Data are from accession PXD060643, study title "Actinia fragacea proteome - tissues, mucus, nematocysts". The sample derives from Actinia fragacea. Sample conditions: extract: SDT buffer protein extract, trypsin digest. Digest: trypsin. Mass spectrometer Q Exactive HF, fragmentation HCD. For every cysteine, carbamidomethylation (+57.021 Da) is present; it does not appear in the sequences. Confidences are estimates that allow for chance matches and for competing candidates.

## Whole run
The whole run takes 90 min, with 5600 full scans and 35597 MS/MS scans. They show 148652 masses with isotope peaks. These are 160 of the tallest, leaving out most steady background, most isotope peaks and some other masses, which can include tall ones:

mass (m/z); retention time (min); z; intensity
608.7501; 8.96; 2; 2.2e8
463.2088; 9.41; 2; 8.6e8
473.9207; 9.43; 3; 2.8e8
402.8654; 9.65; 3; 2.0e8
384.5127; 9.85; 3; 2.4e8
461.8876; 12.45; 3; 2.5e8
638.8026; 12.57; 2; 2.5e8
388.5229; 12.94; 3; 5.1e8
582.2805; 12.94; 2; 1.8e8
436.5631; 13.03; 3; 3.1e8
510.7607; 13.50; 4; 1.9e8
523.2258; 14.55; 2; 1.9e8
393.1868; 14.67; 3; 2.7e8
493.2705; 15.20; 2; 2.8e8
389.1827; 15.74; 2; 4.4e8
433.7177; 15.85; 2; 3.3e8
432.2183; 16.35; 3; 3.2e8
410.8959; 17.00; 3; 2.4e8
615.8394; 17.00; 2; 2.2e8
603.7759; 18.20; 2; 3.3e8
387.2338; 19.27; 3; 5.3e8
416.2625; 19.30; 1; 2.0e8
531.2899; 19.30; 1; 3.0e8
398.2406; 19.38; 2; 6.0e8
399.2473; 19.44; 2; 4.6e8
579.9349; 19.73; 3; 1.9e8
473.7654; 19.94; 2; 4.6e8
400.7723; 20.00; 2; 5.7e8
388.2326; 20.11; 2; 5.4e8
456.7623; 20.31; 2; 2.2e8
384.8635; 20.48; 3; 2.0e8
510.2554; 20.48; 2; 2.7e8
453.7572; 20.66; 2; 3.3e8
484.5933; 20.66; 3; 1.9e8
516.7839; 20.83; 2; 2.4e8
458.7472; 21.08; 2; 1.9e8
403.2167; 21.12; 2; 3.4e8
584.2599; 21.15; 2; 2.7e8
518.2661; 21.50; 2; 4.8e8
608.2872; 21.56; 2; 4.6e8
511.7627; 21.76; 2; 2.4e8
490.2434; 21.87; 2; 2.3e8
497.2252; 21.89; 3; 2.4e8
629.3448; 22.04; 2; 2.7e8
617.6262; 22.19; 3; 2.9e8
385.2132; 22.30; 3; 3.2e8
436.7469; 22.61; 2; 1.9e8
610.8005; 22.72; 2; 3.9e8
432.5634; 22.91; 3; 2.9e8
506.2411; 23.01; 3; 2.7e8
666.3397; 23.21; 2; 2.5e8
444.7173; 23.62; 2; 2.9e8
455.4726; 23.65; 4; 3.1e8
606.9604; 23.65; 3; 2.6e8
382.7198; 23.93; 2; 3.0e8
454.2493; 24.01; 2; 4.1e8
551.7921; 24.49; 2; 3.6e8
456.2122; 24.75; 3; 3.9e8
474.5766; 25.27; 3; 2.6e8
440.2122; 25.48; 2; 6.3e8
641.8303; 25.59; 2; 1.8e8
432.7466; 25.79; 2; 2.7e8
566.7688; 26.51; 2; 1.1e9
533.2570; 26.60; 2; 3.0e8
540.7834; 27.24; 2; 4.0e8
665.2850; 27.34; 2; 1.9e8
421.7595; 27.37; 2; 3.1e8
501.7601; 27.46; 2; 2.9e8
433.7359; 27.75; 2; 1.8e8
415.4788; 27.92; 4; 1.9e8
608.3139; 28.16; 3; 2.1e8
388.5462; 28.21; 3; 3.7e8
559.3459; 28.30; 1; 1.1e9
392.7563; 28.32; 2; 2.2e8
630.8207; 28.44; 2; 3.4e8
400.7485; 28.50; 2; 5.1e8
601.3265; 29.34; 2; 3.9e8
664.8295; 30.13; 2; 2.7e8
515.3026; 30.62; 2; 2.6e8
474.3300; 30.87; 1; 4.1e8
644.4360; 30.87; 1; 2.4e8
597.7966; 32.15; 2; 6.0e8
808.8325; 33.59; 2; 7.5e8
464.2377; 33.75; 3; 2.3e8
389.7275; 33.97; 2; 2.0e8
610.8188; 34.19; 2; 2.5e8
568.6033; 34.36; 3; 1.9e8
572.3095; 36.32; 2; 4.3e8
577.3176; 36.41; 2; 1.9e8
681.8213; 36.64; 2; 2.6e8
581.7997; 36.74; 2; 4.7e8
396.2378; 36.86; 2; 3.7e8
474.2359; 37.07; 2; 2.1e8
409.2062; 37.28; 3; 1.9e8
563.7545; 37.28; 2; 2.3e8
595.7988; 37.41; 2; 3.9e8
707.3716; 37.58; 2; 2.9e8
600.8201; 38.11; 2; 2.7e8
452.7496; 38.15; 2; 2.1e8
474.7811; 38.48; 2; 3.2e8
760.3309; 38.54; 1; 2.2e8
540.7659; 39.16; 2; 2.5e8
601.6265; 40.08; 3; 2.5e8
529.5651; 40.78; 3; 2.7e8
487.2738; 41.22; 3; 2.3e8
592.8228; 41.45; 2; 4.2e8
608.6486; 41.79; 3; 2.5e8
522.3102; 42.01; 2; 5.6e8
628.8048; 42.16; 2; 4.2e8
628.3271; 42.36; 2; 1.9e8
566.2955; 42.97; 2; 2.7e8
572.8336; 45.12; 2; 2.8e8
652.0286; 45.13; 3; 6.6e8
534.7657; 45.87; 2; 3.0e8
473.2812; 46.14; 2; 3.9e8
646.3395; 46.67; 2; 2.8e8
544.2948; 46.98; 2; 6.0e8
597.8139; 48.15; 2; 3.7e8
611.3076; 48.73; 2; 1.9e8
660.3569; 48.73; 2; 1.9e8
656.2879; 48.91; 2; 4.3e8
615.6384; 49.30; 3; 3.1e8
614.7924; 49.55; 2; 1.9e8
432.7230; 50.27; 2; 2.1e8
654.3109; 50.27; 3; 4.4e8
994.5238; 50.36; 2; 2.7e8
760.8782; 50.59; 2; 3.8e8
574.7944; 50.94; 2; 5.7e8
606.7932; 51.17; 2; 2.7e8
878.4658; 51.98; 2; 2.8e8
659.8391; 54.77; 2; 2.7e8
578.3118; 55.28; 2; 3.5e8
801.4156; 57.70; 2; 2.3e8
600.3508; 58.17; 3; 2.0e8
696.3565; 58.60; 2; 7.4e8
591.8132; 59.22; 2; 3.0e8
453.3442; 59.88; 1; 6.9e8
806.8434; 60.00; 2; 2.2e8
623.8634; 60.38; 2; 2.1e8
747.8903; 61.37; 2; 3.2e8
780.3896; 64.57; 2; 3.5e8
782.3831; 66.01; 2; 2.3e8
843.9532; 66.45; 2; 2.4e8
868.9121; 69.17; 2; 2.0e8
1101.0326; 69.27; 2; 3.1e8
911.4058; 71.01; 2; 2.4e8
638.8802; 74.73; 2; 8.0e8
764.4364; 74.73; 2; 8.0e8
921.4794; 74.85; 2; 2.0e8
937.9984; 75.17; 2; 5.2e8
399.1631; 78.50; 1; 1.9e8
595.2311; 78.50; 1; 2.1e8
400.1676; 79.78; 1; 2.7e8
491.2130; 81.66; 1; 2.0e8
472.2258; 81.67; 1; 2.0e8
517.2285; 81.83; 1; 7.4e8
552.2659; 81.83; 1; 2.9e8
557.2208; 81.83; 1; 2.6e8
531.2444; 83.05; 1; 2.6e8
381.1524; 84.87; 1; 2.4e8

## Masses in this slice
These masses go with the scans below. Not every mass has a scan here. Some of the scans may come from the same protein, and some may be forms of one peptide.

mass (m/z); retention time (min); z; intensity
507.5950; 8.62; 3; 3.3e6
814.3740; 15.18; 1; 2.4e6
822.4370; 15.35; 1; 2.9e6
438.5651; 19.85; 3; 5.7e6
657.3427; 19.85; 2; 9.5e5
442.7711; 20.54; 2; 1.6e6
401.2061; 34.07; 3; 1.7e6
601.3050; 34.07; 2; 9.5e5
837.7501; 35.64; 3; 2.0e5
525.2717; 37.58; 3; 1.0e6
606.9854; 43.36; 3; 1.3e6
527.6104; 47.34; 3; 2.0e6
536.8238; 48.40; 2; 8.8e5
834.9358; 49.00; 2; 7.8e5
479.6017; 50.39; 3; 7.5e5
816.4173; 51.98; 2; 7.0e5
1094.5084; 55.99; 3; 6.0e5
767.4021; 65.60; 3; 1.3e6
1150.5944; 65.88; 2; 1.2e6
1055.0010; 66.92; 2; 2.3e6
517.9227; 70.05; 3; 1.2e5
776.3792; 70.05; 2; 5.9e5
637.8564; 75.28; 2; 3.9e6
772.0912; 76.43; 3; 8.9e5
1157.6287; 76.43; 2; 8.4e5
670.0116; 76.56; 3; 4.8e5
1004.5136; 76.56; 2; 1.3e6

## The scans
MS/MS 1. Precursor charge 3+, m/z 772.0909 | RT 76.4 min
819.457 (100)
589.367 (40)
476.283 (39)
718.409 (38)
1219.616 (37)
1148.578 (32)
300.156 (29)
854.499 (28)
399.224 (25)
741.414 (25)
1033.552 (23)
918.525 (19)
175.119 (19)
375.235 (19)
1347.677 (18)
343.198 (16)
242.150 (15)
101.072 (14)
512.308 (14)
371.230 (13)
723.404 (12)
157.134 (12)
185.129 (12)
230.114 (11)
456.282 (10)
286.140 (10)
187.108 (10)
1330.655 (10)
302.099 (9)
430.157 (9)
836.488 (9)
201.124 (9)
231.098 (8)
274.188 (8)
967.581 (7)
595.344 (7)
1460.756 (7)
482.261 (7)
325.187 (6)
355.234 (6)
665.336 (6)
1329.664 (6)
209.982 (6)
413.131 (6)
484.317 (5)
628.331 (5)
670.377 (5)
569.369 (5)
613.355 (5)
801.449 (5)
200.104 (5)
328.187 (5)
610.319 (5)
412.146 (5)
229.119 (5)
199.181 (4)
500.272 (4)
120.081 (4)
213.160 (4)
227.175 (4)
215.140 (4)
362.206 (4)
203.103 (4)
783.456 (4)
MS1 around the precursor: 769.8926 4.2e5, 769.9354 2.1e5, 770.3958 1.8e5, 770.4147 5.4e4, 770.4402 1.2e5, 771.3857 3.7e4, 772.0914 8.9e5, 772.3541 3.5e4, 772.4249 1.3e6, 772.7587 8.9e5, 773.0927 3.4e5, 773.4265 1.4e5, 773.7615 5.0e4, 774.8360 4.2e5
Ion assignments: y1 +R = 175.119 | y2 +V = 274.188 | y3 +T = 375.235 | y4 +T = 476.283 | y5 +L = 589.367 | y6 +E = 718.409 | y7 +T = 819.457 | y8 +V = 918.525 | y9 +D = 1033.552 | y10 +D = 1148.578 | y11 +A = 1219.616 | y12 +Q = 1347.677 | y13 +L = 1460.756 | b2 +IA = 185.129 | b3 +D = 300.156 | b4 +V = 399.224 | b5 +L = 512.308 | b6 +T = 613.355 | b7 +Q = 741.414 | b8 +L = 854.499 | b9 +L = 967.581 | y7-H2O = 801.449 | y12-H2O = 1329.664 | y12-NH3 = 1330.655 | y12-H2O++ = 665.336 | b6-H2O = 595.344 | b7-H2O = 723.404 | b8-H2O = 836.488 | a2 = 157.134 | a4 = 371.230 | a5 = 484.317 | int(LL-CO) = 199.181 | int(QA) = 200.104 | int(VT) = 201.124 | int(TT) = 203.103 | int(VL) = 213.160 | int(LT) = 215.140 | int(LL) = 227.175 | int(TQ) = 230.114 | int(TE) = 231.098 | int(QL) = 242.150 | int(ADV) = 286.140 | int(ADD) = 302.099 | int(LTQ-H2O) = 325.187 | int(DVL) = 328.187 | int(LTQ) = 343.198 | int(QLL) = 355.234 | int(QADD) = 430.157 | int(LTQL) = 456.282 | imm(Q) = 101.072
Call: IADVLTQLLQADDVTELTTVR
ID confidence: high
Other possibilities: -
From: Apoptosis inhibitor 5-like (LOC116306819, A0A6P8J5X7, Actinia tenebrosa)

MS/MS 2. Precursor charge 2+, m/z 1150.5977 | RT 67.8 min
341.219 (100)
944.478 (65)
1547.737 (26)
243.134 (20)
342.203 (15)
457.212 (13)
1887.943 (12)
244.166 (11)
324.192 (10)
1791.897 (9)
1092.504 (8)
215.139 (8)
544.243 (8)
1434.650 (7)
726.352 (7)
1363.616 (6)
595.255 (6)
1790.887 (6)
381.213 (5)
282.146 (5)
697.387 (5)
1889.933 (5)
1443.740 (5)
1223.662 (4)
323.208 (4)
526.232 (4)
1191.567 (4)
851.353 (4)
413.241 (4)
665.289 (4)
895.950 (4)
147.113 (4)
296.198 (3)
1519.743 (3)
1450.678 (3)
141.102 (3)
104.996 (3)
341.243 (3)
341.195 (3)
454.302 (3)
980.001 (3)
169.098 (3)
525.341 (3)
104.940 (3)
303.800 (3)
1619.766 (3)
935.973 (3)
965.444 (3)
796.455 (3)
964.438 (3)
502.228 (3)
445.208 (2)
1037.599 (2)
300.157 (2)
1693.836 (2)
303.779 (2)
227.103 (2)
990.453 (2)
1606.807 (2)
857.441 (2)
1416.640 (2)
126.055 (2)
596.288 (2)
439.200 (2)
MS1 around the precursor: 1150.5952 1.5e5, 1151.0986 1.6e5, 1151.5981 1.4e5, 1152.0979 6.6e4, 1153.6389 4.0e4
Ion assignments: y1 +K = 147.113 | y2 +P = 244.166 | y3 +P = 341.219 | y4 +I = 454.302 | y5 +A = 525.341 | y7 +GD = 697.387 | y8 +V = 796.455 | y10 +LQ = 1037.599 | y12 +GE = 1223.662 | y14 +GY = 1443.740 | y15 +Y = 1606.807 | y16 +S = 1693.836 | y17 +P = 1790.887 | y17++ = 895.950 | y18 +P = 1887.943 | y18++ = 944.478 | y19++ +A = 980.001 | b2 +EL = 243.134 | b3 +V = 342.203 | b4 +A = 413.241 | b8 = 857.441 | y3-H2O = 323.208 | y18-NH3++ = 935.973 | b3-H2O = 324.192 | a2 = 215.139 | int(AP-CO) = 141.102 | int(AP) = 169.098 | int(PPS) = 282.146 | int(GEL) = 300.157 | int(PPSY) = 445.208 | int(PPSYG) = 502.228 | int(PPSYGY) = 665.289 | y17 iso1 = 1791.897
Call: ELVAPPSYGYGELQVGDAIPPK
ID confidence: high
Other possibilities: -
From: peptidylprolyl isomerase (LOC116307798, A0A6P8J857, Actinia tenebrosa)

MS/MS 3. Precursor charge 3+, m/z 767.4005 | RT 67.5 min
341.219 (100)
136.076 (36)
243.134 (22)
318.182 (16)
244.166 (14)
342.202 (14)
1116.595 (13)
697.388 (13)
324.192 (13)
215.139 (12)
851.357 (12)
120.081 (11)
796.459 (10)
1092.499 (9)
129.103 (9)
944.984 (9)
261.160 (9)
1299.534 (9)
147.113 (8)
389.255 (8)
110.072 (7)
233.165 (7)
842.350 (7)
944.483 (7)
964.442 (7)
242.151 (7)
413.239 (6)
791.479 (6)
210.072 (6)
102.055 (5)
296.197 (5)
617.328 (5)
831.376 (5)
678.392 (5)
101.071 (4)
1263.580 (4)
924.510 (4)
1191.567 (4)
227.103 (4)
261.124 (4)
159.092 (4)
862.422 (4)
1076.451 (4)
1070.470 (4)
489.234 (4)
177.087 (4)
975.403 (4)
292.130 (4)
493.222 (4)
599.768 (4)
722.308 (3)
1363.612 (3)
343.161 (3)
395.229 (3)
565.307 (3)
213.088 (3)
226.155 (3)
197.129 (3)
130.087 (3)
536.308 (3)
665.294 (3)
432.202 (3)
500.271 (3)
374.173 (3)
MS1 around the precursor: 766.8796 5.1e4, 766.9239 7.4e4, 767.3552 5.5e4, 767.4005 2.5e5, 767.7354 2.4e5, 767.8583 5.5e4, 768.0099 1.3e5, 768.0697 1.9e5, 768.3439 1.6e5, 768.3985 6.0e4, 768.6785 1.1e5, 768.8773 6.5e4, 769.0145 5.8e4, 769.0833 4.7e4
Same neutral mass as scan 2, at another charge and at about the same time. Recurring here: that scan's b3, b4, y1, y2, y3, y7, y8 and y18++.
Ion assignments: y1 +K = 147.113 | y2 +P = 244.166 | y3 +P = 341.219 | y7 = 697.388 | y8 +V = 796.459 | y9 +Q = 924.510 | y18++ = 944.483 | b2 +EL = 243.134 | b3 +V = 342.202 | b4 +A = 413.239 | b12 = 1263.580 | y1-H2O = 129.103 | y1-NH3 = 130.087 | y2-H2O = 226.155 | b3-H2O = 324.192 | b4-H2O = 395.229 | a1 = 102.055 | a2 = 215.139 | int(LQ) = 242.151 | int(VGDA) = 343.161 | int(PPSYGY) = 665.294 | imm(Q) = 101.071 | imm(Y) = 136.076 | y18++ iso1 = 944.984
Call: ELVAPPSYGYGELQVGDAIPPK
ID confidence: fairly high
Other possibilities: -
From: peptidylprolyl isomerase (LOC116307798, A0A6P8J857, Actinia tenebrosa)

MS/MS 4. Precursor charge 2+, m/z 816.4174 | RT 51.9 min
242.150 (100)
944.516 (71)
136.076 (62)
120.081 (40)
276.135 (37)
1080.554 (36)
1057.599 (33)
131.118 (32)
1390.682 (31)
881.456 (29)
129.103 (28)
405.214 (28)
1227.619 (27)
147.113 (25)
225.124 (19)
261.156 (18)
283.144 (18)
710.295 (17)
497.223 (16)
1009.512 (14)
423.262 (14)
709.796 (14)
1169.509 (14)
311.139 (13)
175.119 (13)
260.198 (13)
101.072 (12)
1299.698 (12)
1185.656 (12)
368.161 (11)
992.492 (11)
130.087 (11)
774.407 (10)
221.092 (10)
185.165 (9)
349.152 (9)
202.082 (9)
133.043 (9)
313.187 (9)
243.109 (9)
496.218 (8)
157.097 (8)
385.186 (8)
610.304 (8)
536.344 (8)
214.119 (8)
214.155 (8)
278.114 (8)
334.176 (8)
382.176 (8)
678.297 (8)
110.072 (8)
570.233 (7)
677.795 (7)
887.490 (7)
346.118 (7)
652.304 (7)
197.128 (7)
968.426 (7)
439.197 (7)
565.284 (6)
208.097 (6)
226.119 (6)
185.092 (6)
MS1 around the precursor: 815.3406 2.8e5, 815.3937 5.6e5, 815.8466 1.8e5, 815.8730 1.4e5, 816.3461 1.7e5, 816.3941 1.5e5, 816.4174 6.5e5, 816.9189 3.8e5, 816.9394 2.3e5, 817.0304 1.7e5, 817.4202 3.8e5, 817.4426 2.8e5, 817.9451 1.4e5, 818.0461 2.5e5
Ion assignments: y1 +K = 147.113 | y2 +I = 260.198 | y3 +Y = 423.262 | y4 +I = 536.344 | y7 +GCQ = 881.456 | y8 +Q = 1009.512 | y9 +A = 1080.554 | y10 +F = 1227.619 | y11 +Y = 1390.682 | b2 +LQ = 242.150 | b3 +Y = 405.214 | b8 = 968.426 | y1-H2O = 129.103 | y1-NH3 = 130.087 | y8-NH3 = 992.492 | b2-NH3 = 225.124 | a2 = 214.155 | int(YF-CO) = 283.144 | int(YF) = 311.139 | int(QGC) = 346.118 | int(YFA) = 382.176 | int(QYF) = 439.197 | imm(Q) = 101.072 | imm(F) = 120.081 | imm(C(cam)) = 133.043 | imm(Y) = 136.076
Call: LQYFAQGCQIYIK
ID confidence: high
Other possibilities: -
From: Apoptosis inhibitor 5-like (LOC116306819, A0A6P8J5X7, Actinia tenebrosa)

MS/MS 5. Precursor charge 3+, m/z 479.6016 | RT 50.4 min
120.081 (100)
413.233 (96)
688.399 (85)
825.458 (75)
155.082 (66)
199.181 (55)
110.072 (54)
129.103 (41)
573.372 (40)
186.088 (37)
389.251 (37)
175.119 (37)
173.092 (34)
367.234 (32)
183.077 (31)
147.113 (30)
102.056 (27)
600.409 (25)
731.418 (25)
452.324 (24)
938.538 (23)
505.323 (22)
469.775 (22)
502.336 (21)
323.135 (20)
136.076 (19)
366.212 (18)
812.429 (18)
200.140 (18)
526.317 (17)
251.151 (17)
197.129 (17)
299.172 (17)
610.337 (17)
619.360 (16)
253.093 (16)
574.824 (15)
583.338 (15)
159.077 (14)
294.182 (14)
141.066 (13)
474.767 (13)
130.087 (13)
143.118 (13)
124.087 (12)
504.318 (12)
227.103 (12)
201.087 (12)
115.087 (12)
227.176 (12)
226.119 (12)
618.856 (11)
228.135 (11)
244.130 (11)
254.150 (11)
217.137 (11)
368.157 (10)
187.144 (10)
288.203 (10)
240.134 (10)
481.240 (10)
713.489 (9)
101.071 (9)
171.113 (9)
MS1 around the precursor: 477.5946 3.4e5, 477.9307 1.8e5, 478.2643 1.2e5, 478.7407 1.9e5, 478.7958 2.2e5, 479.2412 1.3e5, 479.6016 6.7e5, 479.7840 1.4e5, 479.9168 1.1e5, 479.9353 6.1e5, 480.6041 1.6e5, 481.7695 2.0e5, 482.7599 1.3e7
Ion assignments: y1 +R = 175.119 | y2 +I = 288.203 | y3 +T = 389.251 | y4 +L = 502.336 | y5 +A = 573.372 | y6 +D = 688.399 | y7 +H = 825.458 | y7++ = 413.233 | y8 +L = 938.538 | y8++ = 469.775 | y9++ +L = 526.317 | y10++ +N = 583.338 | y11++ +A = 618.856 | b2 +EA = 201.087 | y10-NH3++ = 574.824 | y11-NH3++ = 610.337 | b2-H2O = 183.077 | b4-H2O = 368.157 | b5-H2O = 481.240 | a1 = 102.056 | a2 = 173.092 | a3 = 244.130 | int(AN) = 186.088 | int(LL-CO) = 199.181 | int(NL-CO) = 200.140 | int(LL) = 227.176 | int(NL) = 228.135 | int(LH) = 251.151 | int(HD) = 253.093 | int(ANL) = 299.172 | imm(H) = 110.072 | y11++ iso1 = 619.360
Call: EAANLLHDALTIR
ID confidence: high
Other possibilities: -
From: Kinesin light chain (LOC116294346, A0A6P8HYQ7, Actinia tenebrosa)

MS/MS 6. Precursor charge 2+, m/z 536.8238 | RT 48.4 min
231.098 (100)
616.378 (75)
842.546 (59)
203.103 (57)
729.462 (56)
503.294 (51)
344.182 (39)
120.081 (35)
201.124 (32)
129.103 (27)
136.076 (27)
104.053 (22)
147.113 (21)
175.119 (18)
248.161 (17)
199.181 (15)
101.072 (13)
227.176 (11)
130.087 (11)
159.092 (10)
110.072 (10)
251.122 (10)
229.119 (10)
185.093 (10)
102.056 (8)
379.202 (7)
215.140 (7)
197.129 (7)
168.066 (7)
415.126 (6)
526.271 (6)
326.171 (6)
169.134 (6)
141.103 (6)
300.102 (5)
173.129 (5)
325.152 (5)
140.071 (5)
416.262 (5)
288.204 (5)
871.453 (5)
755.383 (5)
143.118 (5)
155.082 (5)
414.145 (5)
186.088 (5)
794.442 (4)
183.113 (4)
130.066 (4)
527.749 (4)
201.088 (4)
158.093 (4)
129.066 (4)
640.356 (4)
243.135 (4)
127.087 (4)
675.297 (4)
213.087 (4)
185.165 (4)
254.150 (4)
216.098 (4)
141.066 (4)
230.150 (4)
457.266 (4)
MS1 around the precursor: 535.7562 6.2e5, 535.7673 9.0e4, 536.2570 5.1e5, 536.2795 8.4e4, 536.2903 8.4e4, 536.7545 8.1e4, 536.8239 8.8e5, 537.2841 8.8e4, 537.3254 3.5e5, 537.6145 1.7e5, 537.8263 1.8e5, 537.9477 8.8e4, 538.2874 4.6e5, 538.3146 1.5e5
Ion assignments: y1 +R = 175.119 | y2 +L = 288.204 | y3 +Q = 416.262 | y4 +S = 503.294 | y5 +I = 616.378 | y6 +L = 729.462 | y7 +L = 842.546 | b2 +TE = 231.098 | b3 +L = 344.182 | b4 +L = 457.266 | y1-NH3 = 158.093 | b2-H2O = 213.087 | b3-H2O = 326.171 | a2 = 203.103 | int(IS-CO) = 173.129 | int(IS-H2O) = 183.113 | int(LL-CO) = 199.181 | int(IS) = 201.124 | int(EL-CO) = 215.140 | int(SQ) = 216.098 | int(LL) = 227.176 | int(EL) = 243.135 | imm(Q) = 101.072 | imm(E) = 102.056
Call: TELLISQLR
ID confidence: high
Other possibilities: -
From: Dynactin subunit 1 (LOC116291280, A0A6P8HNU3, Actinia tenebrosa)

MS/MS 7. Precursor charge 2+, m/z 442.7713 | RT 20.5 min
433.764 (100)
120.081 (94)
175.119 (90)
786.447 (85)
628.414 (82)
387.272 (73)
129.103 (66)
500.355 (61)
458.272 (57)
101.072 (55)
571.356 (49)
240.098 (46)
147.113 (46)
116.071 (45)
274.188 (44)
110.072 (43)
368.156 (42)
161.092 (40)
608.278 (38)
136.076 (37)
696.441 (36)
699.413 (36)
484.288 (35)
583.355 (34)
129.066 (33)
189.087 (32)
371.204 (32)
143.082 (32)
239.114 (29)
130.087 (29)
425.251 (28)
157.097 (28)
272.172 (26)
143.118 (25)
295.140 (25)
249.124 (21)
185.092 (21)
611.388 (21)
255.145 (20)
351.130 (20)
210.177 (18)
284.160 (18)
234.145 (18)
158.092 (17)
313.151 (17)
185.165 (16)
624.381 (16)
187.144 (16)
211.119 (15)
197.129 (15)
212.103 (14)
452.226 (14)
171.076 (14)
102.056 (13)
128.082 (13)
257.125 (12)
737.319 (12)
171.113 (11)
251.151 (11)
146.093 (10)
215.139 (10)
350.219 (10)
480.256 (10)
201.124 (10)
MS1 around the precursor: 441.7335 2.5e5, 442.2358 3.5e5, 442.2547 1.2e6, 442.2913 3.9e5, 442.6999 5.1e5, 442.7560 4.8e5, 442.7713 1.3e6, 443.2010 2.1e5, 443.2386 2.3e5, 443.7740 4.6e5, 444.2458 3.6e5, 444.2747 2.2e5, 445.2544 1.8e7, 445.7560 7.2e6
Ion assignments: y1 +R = 175.119 | y2 +V = 274.188 | y3 +L = 387.272 | y4 +L = 500.355 | y5 +Q = 628.414 | b2 +QQ = 257.125 | y1-NH3 = 158.092 | y5-NH3 = 611.388 | b2-H2O = 239.114 | b2-NH3 = 240.098 | b3-NH3 = 368.156 | b4-H2O = 480.256 | a1 = 101.072 | precursor-H2O++ = 433.764
Call: QQQLLVR
ID confidence: high
Other possibilities: -
From: Dynactin subunit 1 (LOC116291280, A0A6P8HNU3, Actinia tenebrosa)

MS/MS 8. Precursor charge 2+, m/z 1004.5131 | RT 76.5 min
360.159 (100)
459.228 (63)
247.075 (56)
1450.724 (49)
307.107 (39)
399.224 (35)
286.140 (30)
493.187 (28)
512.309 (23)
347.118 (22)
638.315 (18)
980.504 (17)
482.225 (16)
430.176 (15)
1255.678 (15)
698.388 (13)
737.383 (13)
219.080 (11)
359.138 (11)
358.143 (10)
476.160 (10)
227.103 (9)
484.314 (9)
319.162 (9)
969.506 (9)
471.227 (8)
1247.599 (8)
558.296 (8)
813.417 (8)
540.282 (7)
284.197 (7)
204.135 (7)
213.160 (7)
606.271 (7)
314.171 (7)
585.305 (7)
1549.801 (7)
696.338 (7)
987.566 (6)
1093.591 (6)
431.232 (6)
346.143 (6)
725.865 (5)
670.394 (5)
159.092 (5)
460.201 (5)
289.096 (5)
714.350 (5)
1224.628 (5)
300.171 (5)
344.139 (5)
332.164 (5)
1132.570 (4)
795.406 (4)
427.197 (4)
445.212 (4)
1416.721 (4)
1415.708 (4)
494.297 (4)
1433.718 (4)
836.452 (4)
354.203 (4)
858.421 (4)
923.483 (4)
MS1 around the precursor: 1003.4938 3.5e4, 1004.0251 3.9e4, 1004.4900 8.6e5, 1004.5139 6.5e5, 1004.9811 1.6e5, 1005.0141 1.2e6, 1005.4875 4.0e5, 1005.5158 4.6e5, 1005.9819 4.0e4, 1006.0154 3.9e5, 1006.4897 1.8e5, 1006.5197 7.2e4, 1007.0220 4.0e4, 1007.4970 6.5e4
Ion assignments: y2 +GK = 204.135 | y3 +N[+0.9840] = 319.162 | y4 +Y = 482.225 | y6 +GV = 638.315 | y7 +V = 737.383 | y8 +V = 836.452 | y9 +S = 923.483 | y10 +G = 980.504 | y11 +I = 1093.591 | y12 +M = 1224.628 | y14 +PE = 1450.724 | y14++ = 725.865 | y15 +V = 1549.801 | b2 +DM = 247.075 | b3 +I = 360.159 | b4 +V = 459.228 | b5 +V = 558.296 | b5-H2O = 540.282 | a2 = 219.080 | a3 = 332.164 | a4 = 431.232 | int(IV) = 213.160 | int(PE) = 227.103 | int(PEM) = 358.143 | int(PEMI) = 471.227
Call: DMIVVPEMIGSVVGVYN[+0.9840]GK
ID confidence: high
Other possibilities: -
From: 40S ribosomal protein S15 (LOC116302213, A0A6P8IK54, Actinia tenebrosa)

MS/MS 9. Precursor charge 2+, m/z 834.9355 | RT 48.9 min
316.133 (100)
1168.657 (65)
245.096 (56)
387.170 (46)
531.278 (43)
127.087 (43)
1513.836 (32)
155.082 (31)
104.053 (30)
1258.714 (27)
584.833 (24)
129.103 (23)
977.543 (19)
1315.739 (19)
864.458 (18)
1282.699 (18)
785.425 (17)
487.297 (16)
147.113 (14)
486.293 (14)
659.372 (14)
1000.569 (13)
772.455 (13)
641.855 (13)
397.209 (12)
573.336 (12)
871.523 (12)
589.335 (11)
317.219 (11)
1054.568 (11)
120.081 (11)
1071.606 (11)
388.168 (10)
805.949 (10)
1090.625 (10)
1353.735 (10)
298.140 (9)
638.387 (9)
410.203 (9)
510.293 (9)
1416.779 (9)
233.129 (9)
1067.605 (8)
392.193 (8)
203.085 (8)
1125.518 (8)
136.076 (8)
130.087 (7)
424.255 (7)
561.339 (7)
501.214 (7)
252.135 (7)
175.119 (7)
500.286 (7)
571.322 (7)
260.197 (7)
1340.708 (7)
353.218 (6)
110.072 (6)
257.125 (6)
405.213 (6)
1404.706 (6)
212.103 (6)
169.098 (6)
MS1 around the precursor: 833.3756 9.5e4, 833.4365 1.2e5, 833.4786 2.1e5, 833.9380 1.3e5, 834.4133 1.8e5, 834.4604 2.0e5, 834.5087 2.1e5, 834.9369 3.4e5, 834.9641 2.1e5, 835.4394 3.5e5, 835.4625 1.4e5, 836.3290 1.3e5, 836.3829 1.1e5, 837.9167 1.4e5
Ion assignments: y1 +K = 147.113 | y5 = 531.278 | y6 +K = 659.372 | y7 +L = 772.455 | y8 +V = 871.523 | y9 +E = 1000.569 | y10 +A = 1071.606 | y11 +P = 1168.657 | y11++ = 584.833 | y12 +N = 1282.699 | y12++ = 641.855 | y13 +A = 1353.735 | b2 +[+42.0106]-AM = 245.096 | b3 +A = 316.133 | b4 +A = 387.170 | b5 +N = 501.214 | y1-H2O = 129.103 | y1-NH3 = 130.087 | int(PA) = 169.098 | int(MA) = 203.085 | int(NP) = 212.103 | int(AAN) = 257.125 | int(PAE) = 298.140 | int(MAAN) = 388.168 | int(PAEV) = 397.209 | int(PAEVL) = 510.293 | int(PAEVLK) = 638.387 | imm(M) = 104.053
Call: [+42.0106]-AMAANPAEVLKPSAEK
ID confidence: high
Other possibilities: -
From: NACHT, LRR and PYD domains-containing protein 12-like (LOC116298583, A0A6P8I4Y3, Actinia tenebrosa)

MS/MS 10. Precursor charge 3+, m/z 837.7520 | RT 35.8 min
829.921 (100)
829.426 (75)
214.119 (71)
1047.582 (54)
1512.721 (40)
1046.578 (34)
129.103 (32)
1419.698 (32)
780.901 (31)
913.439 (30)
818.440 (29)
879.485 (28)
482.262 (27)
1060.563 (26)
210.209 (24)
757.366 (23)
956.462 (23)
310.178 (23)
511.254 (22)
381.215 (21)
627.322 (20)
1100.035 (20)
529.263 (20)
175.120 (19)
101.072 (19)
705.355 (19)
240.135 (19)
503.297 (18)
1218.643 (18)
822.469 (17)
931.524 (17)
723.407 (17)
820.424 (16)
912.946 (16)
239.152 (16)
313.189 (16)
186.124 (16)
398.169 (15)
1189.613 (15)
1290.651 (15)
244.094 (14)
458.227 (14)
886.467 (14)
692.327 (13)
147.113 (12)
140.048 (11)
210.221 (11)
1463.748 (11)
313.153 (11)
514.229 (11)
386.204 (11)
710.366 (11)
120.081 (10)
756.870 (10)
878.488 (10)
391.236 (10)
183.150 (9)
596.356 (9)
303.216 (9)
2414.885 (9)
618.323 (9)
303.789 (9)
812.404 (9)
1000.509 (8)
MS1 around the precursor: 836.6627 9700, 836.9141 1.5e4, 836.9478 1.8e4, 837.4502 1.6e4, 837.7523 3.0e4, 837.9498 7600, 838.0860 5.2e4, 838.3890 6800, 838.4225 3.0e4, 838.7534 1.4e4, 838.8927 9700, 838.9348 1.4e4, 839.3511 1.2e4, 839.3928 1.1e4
Ion assignments: y1 +R = 175.120 | y2 +K = 303.216 | y7 = 886.467 | y8 +N = 1000.509 | y13 = 1512.721 | y13++ = 756.870 | b2 +VN = 214.119 | b3 +V = 313.189 | y6-H2O++ = 386.204 | a2 = 186.124 | imm(Q) = 101.072 | y13++ iso1 = 757.366
Call: VNVSTSSPPQPSAEQNPELDEKR at M+2
ID confidence: fairly high
Other possibilities: -
From: Apoptosis inhibitor 5-like (LOC116306819, A0A6P8J5X7, Actinia tenebrosa)

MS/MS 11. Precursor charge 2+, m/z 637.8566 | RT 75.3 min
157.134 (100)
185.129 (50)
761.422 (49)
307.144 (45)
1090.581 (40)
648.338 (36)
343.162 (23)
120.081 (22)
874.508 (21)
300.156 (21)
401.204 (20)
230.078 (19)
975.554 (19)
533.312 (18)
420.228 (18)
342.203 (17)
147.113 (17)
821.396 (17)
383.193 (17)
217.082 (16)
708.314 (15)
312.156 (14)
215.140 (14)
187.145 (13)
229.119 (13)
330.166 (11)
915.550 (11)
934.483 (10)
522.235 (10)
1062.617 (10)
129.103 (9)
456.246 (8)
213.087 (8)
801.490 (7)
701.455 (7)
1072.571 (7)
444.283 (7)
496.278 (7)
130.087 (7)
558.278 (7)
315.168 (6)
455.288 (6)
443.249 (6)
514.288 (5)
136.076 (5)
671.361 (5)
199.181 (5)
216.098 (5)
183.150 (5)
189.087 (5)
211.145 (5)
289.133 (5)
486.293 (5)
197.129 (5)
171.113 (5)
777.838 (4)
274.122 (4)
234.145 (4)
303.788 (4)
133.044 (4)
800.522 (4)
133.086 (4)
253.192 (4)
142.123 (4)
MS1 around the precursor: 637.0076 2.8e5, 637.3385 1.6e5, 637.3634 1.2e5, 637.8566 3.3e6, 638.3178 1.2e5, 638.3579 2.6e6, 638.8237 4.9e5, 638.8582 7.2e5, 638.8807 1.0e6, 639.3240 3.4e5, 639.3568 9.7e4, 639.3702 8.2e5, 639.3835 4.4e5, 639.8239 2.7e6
Ion assignments: y1 +K = 147.113 | y2 +C = 307.144 | y3 +L = 420.228 | y4 +L = 533.312 | y5 +D = 648.338 | y6 +I = 761.422 | y7 +L = 874.508 | y8 +T = 975.554 | y9 +D = 1090.581 | b2 +AL = 185.129 | b3 +D = 300.156 | b4 +T = 401.204 | b5 +L = 514.288 | y1-H2O = 129.103 | y1-NH3 = 130.087 | y2-H2O = 289.133 | y9-H2O = 1072.571 | b4-H2O = 383.193 | b5-H2O = 496.278 | a2 = 157.134 | a5 = 486.293 | int(TL-CO) = 187.145 | int(DT-CO) = 189.087 | int(TL-H2O) = 197.129 | int(TL) = 215.140 | int(DT) = 217.082 | int(LD) = 229.119 | int(LC) = 274.122 | int(LDT-H2O) = 312.156 | int(LDT) = 330.166 | int(LID) = 342.203 | int(LDTL) = 443.249 | int(LIDL) = 455.288 | imm(C(cam)) = 133.044
Call: ALDTLIDLLCK
ID confidence: high
Other possibilities: -
From: Dynactin subunit 1 (LOC116291280, A0A6P8HNU3, Actinia tenebrosa)

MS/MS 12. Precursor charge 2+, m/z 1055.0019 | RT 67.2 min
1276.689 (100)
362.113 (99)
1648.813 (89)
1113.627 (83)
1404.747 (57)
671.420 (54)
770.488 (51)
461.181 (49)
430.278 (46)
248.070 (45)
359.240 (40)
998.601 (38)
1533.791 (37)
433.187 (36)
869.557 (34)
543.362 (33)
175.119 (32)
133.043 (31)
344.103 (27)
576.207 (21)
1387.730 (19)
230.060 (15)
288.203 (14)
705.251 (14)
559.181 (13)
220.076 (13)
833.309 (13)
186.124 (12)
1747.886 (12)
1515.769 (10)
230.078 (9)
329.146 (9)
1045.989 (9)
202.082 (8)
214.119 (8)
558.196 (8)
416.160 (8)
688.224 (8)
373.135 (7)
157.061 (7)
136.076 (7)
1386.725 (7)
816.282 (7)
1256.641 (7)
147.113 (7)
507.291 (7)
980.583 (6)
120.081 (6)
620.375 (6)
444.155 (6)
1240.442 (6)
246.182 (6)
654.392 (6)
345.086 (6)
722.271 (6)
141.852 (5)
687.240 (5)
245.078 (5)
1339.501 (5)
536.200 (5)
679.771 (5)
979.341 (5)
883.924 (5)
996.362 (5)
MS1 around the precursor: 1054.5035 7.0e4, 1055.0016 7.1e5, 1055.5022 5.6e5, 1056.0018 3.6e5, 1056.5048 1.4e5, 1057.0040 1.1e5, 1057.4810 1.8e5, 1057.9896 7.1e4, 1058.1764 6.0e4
Ion assignments: y1 +K = 147.113 | y2 +V = 246.182 | y4 +NF = 507.291 | y5 +L = 620.375 | y11 = 1256.641 | b2 +DN = 230.078 | b12-NH3++ = 679.771 | a2 = 202.082 | precursor-NH3++ = 1045.989 | imm(F) = 120.081 | imm(Y) = 136.076
Call: DNINEHEDSYASILNFVK at M+1
ID confidence: low
Other possibilities: MADTTLVYEGCNYFRLR (very low)
From: Apoptosis inhibitor 5-like (LOC116306819, A0A6P8J5X7, Actinia tenebrosa), if the peptide is right

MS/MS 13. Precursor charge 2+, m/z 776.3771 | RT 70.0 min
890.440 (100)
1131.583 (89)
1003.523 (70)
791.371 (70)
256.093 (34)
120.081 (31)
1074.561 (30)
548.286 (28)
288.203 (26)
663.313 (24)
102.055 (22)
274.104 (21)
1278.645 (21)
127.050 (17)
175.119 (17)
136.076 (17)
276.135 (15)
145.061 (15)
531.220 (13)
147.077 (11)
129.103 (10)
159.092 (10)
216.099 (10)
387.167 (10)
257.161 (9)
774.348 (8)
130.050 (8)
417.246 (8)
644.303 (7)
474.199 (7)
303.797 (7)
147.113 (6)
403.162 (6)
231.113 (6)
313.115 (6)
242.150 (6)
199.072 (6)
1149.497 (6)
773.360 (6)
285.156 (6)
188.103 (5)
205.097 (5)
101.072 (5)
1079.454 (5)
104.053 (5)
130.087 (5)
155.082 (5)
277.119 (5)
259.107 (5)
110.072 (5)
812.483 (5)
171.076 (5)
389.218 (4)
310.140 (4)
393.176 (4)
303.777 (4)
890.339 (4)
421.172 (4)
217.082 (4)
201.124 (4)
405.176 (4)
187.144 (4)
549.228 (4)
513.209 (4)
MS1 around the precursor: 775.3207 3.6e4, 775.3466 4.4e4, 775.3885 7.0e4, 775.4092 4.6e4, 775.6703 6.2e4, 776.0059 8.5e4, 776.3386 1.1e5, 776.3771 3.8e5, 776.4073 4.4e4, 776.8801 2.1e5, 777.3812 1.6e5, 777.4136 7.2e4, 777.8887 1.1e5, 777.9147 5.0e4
Ion assignments: y1 +R = 175.119 | y2 +L = 288.203 | y3 +E = 417.246 | y4 +M = 548.286 | y5 +D = 663.313 | y6 +Q = 791.371 | y7 +V = 890.440 | y8 +L = 1003.523 | y9 +A = 1074.561 | y10 +G = 1131.583 | y11 +F = 1278.645 | b2 +GS = 145.061 | b3 +E = 274.104 | b4 +F = 421.172 | b6 +GA = 549.228 | y6-H2O = 773.360 | y6-NH3 = 774.348 | b2-H2O = 127.050 | b3-H2O = 256.093 | b4-H2O = 403.162 | b6-H2O = 531.220 | b7-H2O = 644.303 | a4 = 393.176 | int(SE-H2O) = 199.072 | int(FG) = 205.097 | int(SE) = 217.082 | int(GAL) = 242.150 | int(EF-H2O) = 259.107 | int(FGA) = 276.135 | int(EF) = 277.119 | int(FGAL) = 389.218 | int(EFGA) = 405.176 | int(VQDM) = 474.199 | imm(Q) = 101.072 | imm(E) = 102.055 | imm(M) = 104.053 | imm(F) = 120.081
Call: GSEFGALVQDMELR
ID confidence: high
Other possibilities: -
From: Dynactin subunit 1 (LOC116291280, A0A6P8HNU3, Actinia tenebrosa)

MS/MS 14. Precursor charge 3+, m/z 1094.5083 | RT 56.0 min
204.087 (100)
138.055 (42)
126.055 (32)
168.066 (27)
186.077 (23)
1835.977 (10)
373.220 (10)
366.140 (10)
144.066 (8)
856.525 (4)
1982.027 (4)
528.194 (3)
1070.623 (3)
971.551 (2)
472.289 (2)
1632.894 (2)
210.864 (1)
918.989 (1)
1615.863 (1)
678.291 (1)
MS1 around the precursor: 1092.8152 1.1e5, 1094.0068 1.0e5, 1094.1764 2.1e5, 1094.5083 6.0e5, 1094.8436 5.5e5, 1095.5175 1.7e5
Ion assignments: y3 +PTR = 373.220 | y4 +V = 472.289 | y8 = 856.525 | y9 +D = 971.551 | y10 +V = 1070.623 | oxonium HexNAc fragment = 138.055 | oxonium HexNAc fragment = 144.066 | oxonium HexNAc-2H2O = 168.066 | oxonium HexNAc-H2O = 186.077 | oxonium HexNAc = 204.087 | oxonium HexHexNAc = 366.140 | oxonium Hex2HexNAc = 528.194 | Y0 = 1632.894 | Y1 = 1835.977 | Y1+Fuc = 1982.027
Call: YN[+1647.6132]ATLVDGTLLVPTR at M+1
ID confidence: fairly high
Other possibilities: -
From: peptidylprolyl isomerase (LOC116307798, A0A6P8J857, Actinia tenebrosa)

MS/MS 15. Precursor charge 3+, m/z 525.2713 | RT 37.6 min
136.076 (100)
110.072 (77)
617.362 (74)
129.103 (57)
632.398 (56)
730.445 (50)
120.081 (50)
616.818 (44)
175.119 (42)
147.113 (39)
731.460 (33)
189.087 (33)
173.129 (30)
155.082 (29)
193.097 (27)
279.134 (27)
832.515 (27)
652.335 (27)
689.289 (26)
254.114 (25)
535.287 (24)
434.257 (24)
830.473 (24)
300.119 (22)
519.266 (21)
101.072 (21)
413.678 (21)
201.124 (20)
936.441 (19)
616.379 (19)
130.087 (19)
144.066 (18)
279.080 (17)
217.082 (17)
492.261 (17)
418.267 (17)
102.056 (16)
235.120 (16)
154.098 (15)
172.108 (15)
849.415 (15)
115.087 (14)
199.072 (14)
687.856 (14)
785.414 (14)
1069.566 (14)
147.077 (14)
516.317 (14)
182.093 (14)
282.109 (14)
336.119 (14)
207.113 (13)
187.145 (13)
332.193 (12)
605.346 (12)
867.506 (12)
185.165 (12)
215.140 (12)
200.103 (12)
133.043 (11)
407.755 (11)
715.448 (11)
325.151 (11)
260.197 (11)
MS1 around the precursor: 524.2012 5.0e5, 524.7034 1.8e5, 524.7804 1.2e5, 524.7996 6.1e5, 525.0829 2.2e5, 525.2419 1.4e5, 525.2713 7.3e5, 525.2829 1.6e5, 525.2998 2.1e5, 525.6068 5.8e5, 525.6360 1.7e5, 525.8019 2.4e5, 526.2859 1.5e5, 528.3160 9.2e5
Ion assignments: y1 +R = 175.119 | y4 +EVL = 516.317 | y5 +T = 617.362 | y6 +L = 730.445 | y7 +H = 867.506 | y7++ = 434.257 | y9 +SD = 1069.566 | y9++ = 535.287 | y10++ +Y = 616.818 | y11++ +A = 652.335 | y12++ +A = 687.856 | b2 +QA = 200.103 | b2-H2O = 182.093 | b3-NH3 = 254.114 | b4-NH3 = 325.151 | b7-H2O = 689.289 | b8-H2O++ = 413.678 | a1 = 101.072 | a2 = 172.108 | precursor-H2O+++ = 519.266 | int(LT-CO) = 187.145 | int(LT) = 215.140 | imm(E) = 102.056 | imm(H) = 110.072 | imm(Y) = 136.076
Call: QAAAYSDHLTEVLR
ID confidence: high
Other possibilities: -
From: MICOS complex subunit MIC60 (LOC116307369, A0A6P8J1K4, Actinia tenebrosa)

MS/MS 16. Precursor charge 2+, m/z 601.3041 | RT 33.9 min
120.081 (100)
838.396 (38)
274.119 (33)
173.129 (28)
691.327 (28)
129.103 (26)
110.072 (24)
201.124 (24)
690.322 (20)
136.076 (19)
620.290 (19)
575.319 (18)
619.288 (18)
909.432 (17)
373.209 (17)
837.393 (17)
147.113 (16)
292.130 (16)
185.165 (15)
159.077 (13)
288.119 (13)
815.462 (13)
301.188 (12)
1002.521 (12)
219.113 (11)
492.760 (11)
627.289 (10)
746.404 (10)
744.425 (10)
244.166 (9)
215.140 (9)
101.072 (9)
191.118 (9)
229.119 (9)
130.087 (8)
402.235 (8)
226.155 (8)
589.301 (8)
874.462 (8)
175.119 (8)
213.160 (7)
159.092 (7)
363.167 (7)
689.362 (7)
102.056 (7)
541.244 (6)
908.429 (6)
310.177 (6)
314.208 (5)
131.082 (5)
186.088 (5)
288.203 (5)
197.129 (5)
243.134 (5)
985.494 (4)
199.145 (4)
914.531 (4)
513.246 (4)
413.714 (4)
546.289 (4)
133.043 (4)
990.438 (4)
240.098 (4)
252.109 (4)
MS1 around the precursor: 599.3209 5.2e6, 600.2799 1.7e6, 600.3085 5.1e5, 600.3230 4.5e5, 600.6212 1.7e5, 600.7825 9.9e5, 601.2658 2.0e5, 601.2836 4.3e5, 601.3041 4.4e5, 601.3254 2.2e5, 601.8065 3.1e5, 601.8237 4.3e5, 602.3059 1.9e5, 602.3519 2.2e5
Ion assignments: y1 +K = 147.113 | y2 +Y = 310.177 | y5 +PPA = 575.319 | y6 +N = 689.362 | y7++ +H = 413.714 | b2 +DL = 229.119 | b4 +FH = 513.246 | b5 +N = 627.289 | y1-H2O = 129.103 | y1-NH3 = 130.087 | a2 = 201.124 | imm(H) = 110.072 | imm(F) = 120.081 | imm(Y) = 136.076
Call: DLFHNPPAYK
ID confidence: high
Other possibilities: -
From: Apoptosis inhibitor 5-like (LOC116306819, A0A6P8J5X7, Actinia tenebrosa)
Apparently also in the isolation window: GSFAFAGCTGPK, charge 2, m/z 600.28; its peaks: y2 = 244.166 | b3 = 292.130 | y3 = 301.188 | b4 = 363.167 | y4 = 402.235 | y6 = 619.288 | y7 = 690.322 | y8 = 837.393 | y9 = 908.429

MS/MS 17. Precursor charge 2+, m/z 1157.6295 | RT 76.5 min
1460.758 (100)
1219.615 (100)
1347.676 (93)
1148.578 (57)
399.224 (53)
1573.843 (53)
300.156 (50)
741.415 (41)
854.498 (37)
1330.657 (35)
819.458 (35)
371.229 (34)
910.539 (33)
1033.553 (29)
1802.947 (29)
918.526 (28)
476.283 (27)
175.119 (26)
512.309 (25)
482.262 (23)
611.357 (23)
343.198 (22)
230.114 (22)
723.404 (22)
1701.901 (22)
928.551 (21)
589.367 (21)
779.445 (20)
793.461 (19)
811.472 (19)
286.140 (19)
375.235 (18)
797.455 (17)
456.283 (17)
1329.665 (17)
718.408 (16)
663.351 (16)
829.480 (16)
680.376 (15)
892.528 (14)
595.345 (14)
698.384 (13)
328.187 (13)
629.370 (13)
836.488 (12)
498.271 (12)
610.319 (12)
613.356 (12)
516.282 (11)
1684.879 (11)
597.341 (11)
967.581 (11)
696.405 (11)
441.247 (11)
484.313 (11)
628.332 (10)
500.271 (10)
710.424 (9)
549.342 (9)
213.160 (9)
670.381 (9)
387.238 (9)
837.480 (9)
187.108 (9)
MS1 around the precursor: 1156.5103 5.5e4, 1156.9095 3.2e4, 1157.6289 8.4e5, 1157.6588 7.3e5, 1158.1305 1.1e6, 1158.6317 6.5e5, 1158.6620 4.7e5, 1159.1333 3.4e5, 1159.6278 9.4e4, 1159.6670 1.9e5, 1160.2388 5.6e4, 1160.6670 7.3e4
The same neutral mass as scan 1, at another charge and at about the same time. The peaks in common include that scan's y6, y7, y8, y9, y10, y11, y12 and y13.
Ion assignments: y1 +R = 175.119 | y3 +TV = 375.235 | y4 +T = 476.283 | y5 +L = 589.367 | y6 +E = 718.408 | y7 +T = 819.458 | y8 +V = 918.526 | y9 +D = 1033.553 | y10 +D = 1148.578 | y11 +A = 1219.615 | y12 +Q = 1347.676 | y13 +L = 1460.758 | y14 +L = 1573.843 | y15 +Q = 1701.901 | y16 +T = 1802.947 | b3 +IAD = 300.156 | b4 +V = 399.224 | b5 +L = 512.309 | b6 +T = 613.356 | b7 +Q = 741.415 | b8 +L = 854.498 | b9 +L = 967.581 | y12-H2O = 1329.665 | y12-NH3 = 1330.657 | y15-NH3 = 1684.879 | b6-H2O = 595.345 | b7-H2O = 723.404 | b8-H2O = 836.488 | b8-NH3 = 837.480 | a4 = 371.229 | a5 = 484.313 | int(VL) = 213.160 | int(TQ) = 230.114 | int(ADV) = 286.140 | int(DVL) = 328.187 | int(LTQ) = 343.198 | int(LTQL) = 456.283
Call: IADVLTQLLQADDVTELTTVR
ID confidence: high
Other possibilities: -
From: Apoptosis inhibitor 5-like (LOC116306819, A0A6P8J5X7, Actinia tenebrosa)

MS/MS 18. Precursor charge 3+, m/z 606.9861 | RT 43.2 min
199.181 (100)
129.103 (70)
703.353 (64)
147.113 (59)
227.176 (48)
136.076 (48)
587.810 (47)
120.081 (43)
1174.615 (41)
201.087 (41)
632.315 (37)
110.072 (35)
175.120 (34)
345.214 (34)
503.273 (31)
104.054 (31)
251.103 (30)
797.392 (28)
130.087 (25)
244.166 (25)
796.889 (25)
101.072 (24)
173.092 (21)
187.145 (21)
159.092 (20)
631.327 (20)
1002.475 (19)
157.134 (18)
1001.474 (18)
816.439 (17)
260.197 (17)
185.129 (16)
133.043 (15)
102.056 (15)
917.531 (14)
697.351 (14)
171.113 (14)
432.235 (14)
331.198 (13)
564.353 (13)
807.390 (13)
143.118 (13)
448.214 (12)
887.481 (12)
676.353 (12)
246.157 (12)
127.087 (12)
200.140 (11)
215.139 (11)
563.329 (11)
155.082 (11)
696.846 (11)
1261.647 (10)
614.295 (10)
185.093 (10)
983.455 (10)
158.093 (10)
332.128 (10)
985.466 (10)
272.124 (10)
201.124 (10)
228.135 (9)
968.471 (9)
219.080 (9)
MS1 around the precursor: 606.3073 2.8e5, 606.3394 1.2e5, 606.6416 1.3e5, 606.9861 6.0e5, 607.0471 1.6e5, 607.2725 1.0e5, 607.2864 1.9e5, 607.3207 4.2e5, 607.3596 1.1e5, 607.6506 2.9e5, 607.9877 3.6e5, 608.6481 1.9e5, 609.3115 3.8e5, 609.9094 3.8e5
Ion assignments: y1 +K = 147.113 | y2 +I = 260.197 | y8 = 917.531 | y10 +PC = 1174.615 | y10++ = 587.810 | y11 +S = 1261.647 | y11++ = 631.327 | y12++ +M = 696.846 | y14++ +AE = 796.889 | b2 +LL = 227.176 | y1-H2O = 129.103 | y1-NH3 = 130.087 | a2 = 199.181 | int(AEM) = 332.128 | imm(E) = 102.056 | imm(M) = 104.054 | imm(C(cam)) = 133.043 | y12++ iso1 = 697.351 | y14++ iso1 = 797.392
Call: LLAEMSPCGLKEETIK
ID confidence: fairly high
Other possibilities: -
From: Apoptosis inhibitor 5-like (LOC116306819, A0A6P8J5X7, Actinia tenebrosa)

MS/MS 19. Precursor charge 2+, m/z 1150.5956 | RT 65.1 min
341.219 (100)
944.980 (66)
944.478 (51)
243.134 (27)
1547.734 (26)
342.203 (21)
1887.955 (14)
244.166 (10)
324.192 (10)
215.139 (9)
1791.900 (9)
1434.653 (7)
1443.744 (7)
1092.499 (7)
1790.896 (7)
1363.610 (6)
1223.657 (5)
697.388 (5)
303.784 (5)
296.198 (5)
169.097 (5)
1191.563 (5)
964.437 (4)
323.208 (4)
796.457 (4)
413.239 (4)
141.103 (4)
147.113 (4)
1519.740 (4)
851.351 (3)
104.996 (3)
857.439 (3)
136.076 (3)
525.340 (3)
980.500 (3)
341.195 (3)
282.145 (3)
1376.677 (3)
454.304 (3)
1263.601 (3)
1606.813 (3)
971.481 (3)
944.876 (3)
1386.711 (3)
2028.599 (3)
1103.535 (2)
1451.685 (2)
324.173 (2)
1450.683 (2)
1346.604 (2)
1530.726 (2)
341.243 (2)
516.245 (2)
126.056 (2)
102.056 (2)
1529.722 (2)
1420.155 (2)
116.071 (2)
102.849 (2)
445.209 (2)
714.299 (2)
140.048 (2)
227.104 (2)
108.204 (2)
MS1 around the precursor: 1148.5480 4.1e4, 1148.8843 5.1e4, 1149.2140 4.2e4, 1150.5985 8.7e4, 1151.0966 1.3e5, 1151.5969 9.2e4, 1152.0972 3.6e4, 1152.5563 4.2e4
Same neutral mass as scan 3, at another charge, but 2 min earlier. Shared peaks include that scan's b4, b12, y1, y2, y3, y7, y8 and y18++.
Ion assignments: y1 +K = 147.113 | y2 +P = 244.166 | y3 +P = 341.219 | y4 +I = 454.304 | y5 +A = 525.340 | y7 +GD = 697.388 | y8 +V = 796.457 | y12 = 1223.657 | y14 +GY = 1443.744 | y15 +Y = 1606.813 | y17 +PS = 1790.896 | y18 +P = 1887.955 | y18++ = 944.478 | b2 +EL = 243.134 | b3 +V = 342.203 | b4 +A = 413.239 | b8 = 857.439 | b12 = 1263.601 | b13 +L = 1376.677 | y3-H2O = 323.208 | y19-NH3++ = 971.481 | b3-H2O = 324.192 | a1 = 102.056 | a2 = 215.139 | int(AP-CO) = 141.103 | int(AP) = 169.097 | int(PPS) = 282.145 | int(PPSY) = 445.209 | imm(Y) = 136.076 | y18++ iso1 = 944.980 | y17 iso1 = 1791.900
Call: ELVAPPSYGYGELQVGDAIPPK
ID confidence: high
Other possibilities: -
From: peptidylprolyl isomerase (LOC116307798, A0A6P8J857, Actinia tenebrosa)

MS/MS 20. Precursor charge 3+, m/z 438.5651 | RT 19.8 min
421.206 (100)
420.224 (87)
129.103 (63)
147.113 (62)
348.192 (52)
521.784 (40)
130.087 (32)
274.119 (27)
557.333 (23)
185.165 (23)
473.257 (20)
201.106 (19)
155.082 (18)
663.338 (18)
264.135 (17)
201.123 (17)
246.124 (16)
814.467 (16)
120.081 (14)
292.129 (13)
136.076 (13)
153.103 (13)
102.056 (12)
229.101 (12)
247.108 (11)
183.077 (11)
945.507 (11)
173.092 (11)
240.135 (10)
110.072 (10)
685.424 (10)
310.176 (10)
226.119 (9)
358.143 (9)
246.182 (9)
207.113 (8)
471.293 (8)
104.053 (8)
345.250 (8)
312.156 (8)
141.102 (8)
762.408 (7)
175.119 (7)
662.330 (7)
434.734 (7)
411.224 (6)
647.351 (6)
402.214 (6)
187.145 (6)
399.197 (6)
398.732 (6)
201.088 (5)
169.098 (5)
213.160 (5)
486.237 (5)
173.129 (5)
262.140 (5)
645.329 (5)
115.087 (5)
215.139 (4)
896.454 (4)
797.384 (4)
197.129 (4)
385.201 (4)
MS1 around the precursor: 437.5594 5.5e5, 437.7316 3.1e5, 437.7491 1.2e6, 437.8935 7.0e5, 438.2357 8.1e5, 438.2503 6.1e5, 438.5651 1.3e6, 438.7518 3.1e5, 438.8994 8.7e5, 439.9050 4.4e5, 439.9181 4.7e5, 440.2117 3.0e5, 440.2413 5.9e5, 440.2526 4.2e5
Ion assignments: y1 +K = 147.113 | y2 +V = 246.182 | y3 +V = 345.250 | y3++ = 173.129 | y5 +PD = 557.333 | y6 +K = 685.424 | y7 +E = 814.467 | y8 +M = 945.507 | y8++ = 473.257 | y9++ +P = 521.784 | y9+++ = 348.192 | b2 +EA = 201.088 | y1-H2O = 129.103 | y1-NH3 = 130.087 | y7-H2O++ = 398.732 | b2-H2O = 183.077 | a1 = 102.056 | a2 = 173.092 | int(AAP) = 240.135 | int(PDV) = 312.156 | int(PME) = 358.143 | int(PDVV) = 411.224 | int(PMEK) = 486.237 | imm(M) = 104.053
Call: EAAPMEKPDVVK
ID confidence: high
Other possibilities: -
From: 40S ribosomal protein S15 (LOC116302213, A0A6P8IK54, Actinia tenebrosa)

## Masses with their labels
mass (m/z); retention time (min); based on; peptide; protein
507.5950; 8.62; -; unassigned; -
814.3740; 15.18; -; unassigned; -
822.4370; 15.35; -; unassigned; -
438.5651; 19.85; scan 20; EAAPMEKPDVVK; 40S ribosomal protein S15 (A0A6P8IK54)
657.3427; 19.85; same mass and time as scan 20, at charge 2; EAAPMEKPDVVK; 40S ribosomal protein S15 (A0A6P8IK54)
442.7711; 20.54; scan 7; QQQLLVR; Dynactin subunit 1 (A0A6P8HNU3)
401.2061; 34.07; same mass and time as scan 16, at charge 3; DLFHNPPAYK; Apoptosis inhibitor 5-like (A0A6P8J5X7)
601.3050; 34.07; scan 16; DLFHNPPAYK; Apoptosis inhibitor 5-like (A0A6P8J5X7)
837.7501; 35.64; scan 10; VNVSTSSPPQPSAEQNPELDEKR at M+2; Apoptosis inhibitor 5-like (A0A6P8J5X7)
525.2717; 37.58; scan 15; QAAAYSDHLTEVLR; MICOS complex subunit MIC60 (A0A6P8J1K4)
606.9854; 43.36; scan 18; LLAEMSPCGLKEETIK; Apoptosis inhibitor 5-like (A0A6P8J5X7)
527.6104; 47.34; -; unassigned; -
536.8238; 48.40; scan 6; TELLISQLR; Dynactin subunit 1 (A0A6P8HNU3)
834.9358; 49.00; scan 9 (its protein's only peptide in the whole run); [+42.0106]-AMAANPAEVLKPSAEK; NACHT, LRR and PYD domains-containing protein 12-like (A0A6P8I4Y3) (rests on one peptide)
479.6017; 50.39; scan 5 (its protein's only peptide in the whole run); EAANLLHDALTIR; Kinesin light chain (A0A6P8HYQ7) (rests on one peptide)
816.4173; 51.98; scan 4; LQYFAQGCQIYIK; Apoptosis inhibitor 5-like (A0A6P8J5X7)
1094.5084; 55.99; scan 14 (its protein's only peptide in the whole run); YN[+1647.6132]ATLVDGTLLVPTR at M+1; peptidylprolyl isomerase (A0A6P8J857) (rests on one peptide)
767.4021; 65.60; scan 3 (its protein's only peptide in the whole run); ELVAPPSYGYGELQVGDAIPPK; peptidylprolyl isomerase (A0A6P8J857) (rests on one peptide)
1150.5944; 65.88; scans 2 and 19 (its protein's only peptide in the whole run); ELVAPPSYGYGELQVGDAIPPK; peptidylprolyl isomerase (A0A6P8J857) (rests on one peptide)
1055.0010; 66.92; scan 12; DNINEHEDSYASILNFVK at M+1 (only a guess); Apoptosis inhibitor 5-like (A0A6P8J5X7), if the peptide is right
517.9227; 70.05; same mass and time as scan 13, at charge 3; GSEFGALVQDMELR; Dynactin subunit 1 (A0A6P8HNU3)
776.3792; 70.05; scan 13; GSEFGALVQDMELR; Dynactin subunit 1 (A0A6P8HNU3)
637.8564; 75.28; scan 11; ALDTLIDLLCK; Dynactin subunit 1 (A0A6P8HNU3)
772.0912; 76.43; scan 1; IADVLTQLLQADDVTELTTVR; Apoptosis inhibitor 5-like (A0A6P8J5X7)
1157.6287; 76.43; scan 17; IADVLTQLLQADDVTELTTVR; Apoptosis inhibitor 5-like (A0A6P8J5X7)
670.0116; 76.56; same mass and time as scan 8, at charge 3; DMIVVPEMIGSVVGVYN[+0.9840]GK; 40S ribosomal protein S15 (A0A6P8IK54)
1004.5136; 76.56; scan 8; DMIVVPEMIGSVVGVYN[+0.9840]GK; 40S ribosomal protein S15 (A0A6P8IK54)

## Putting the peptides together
- Scans 1, 4, 10, 16, 17 and 18: 5 peptides of Apoptosis inhibitor 5-like (LOC116306819, A0A6P8J5X7, Actinia tenebrosa). These scans cover residues 100-120, 285-300, 373-385, 423-432 and 445-467 of its 547 residues. Scan 12 may belong here too.
- Scans 2, 3, 14 and 19: 2 peptides of peptidylprolyl isomerase (LOC116307798, A0A6P8J857, Actinia tenebrosa). These scans cover residues 61-75 and 104-125 of its 213 residues.
- Scans 6, 7, 11 and 13: 4 peptides of Dynactin subunit 1 (LOC116291280, A0A6P8HNU3, Actinia tenebrosa). These scans cover residues 603-611, 682-692, 761-774 and 813-819 of its 828 residues.
- Scans 8 and 20: 2 peptides of 40S ribosomal protein S15 (LOC116302213, A0A6P8IK54, Actinia tenebrosa). These scans cover residues 68-79 and 84-102 of its 147 residues.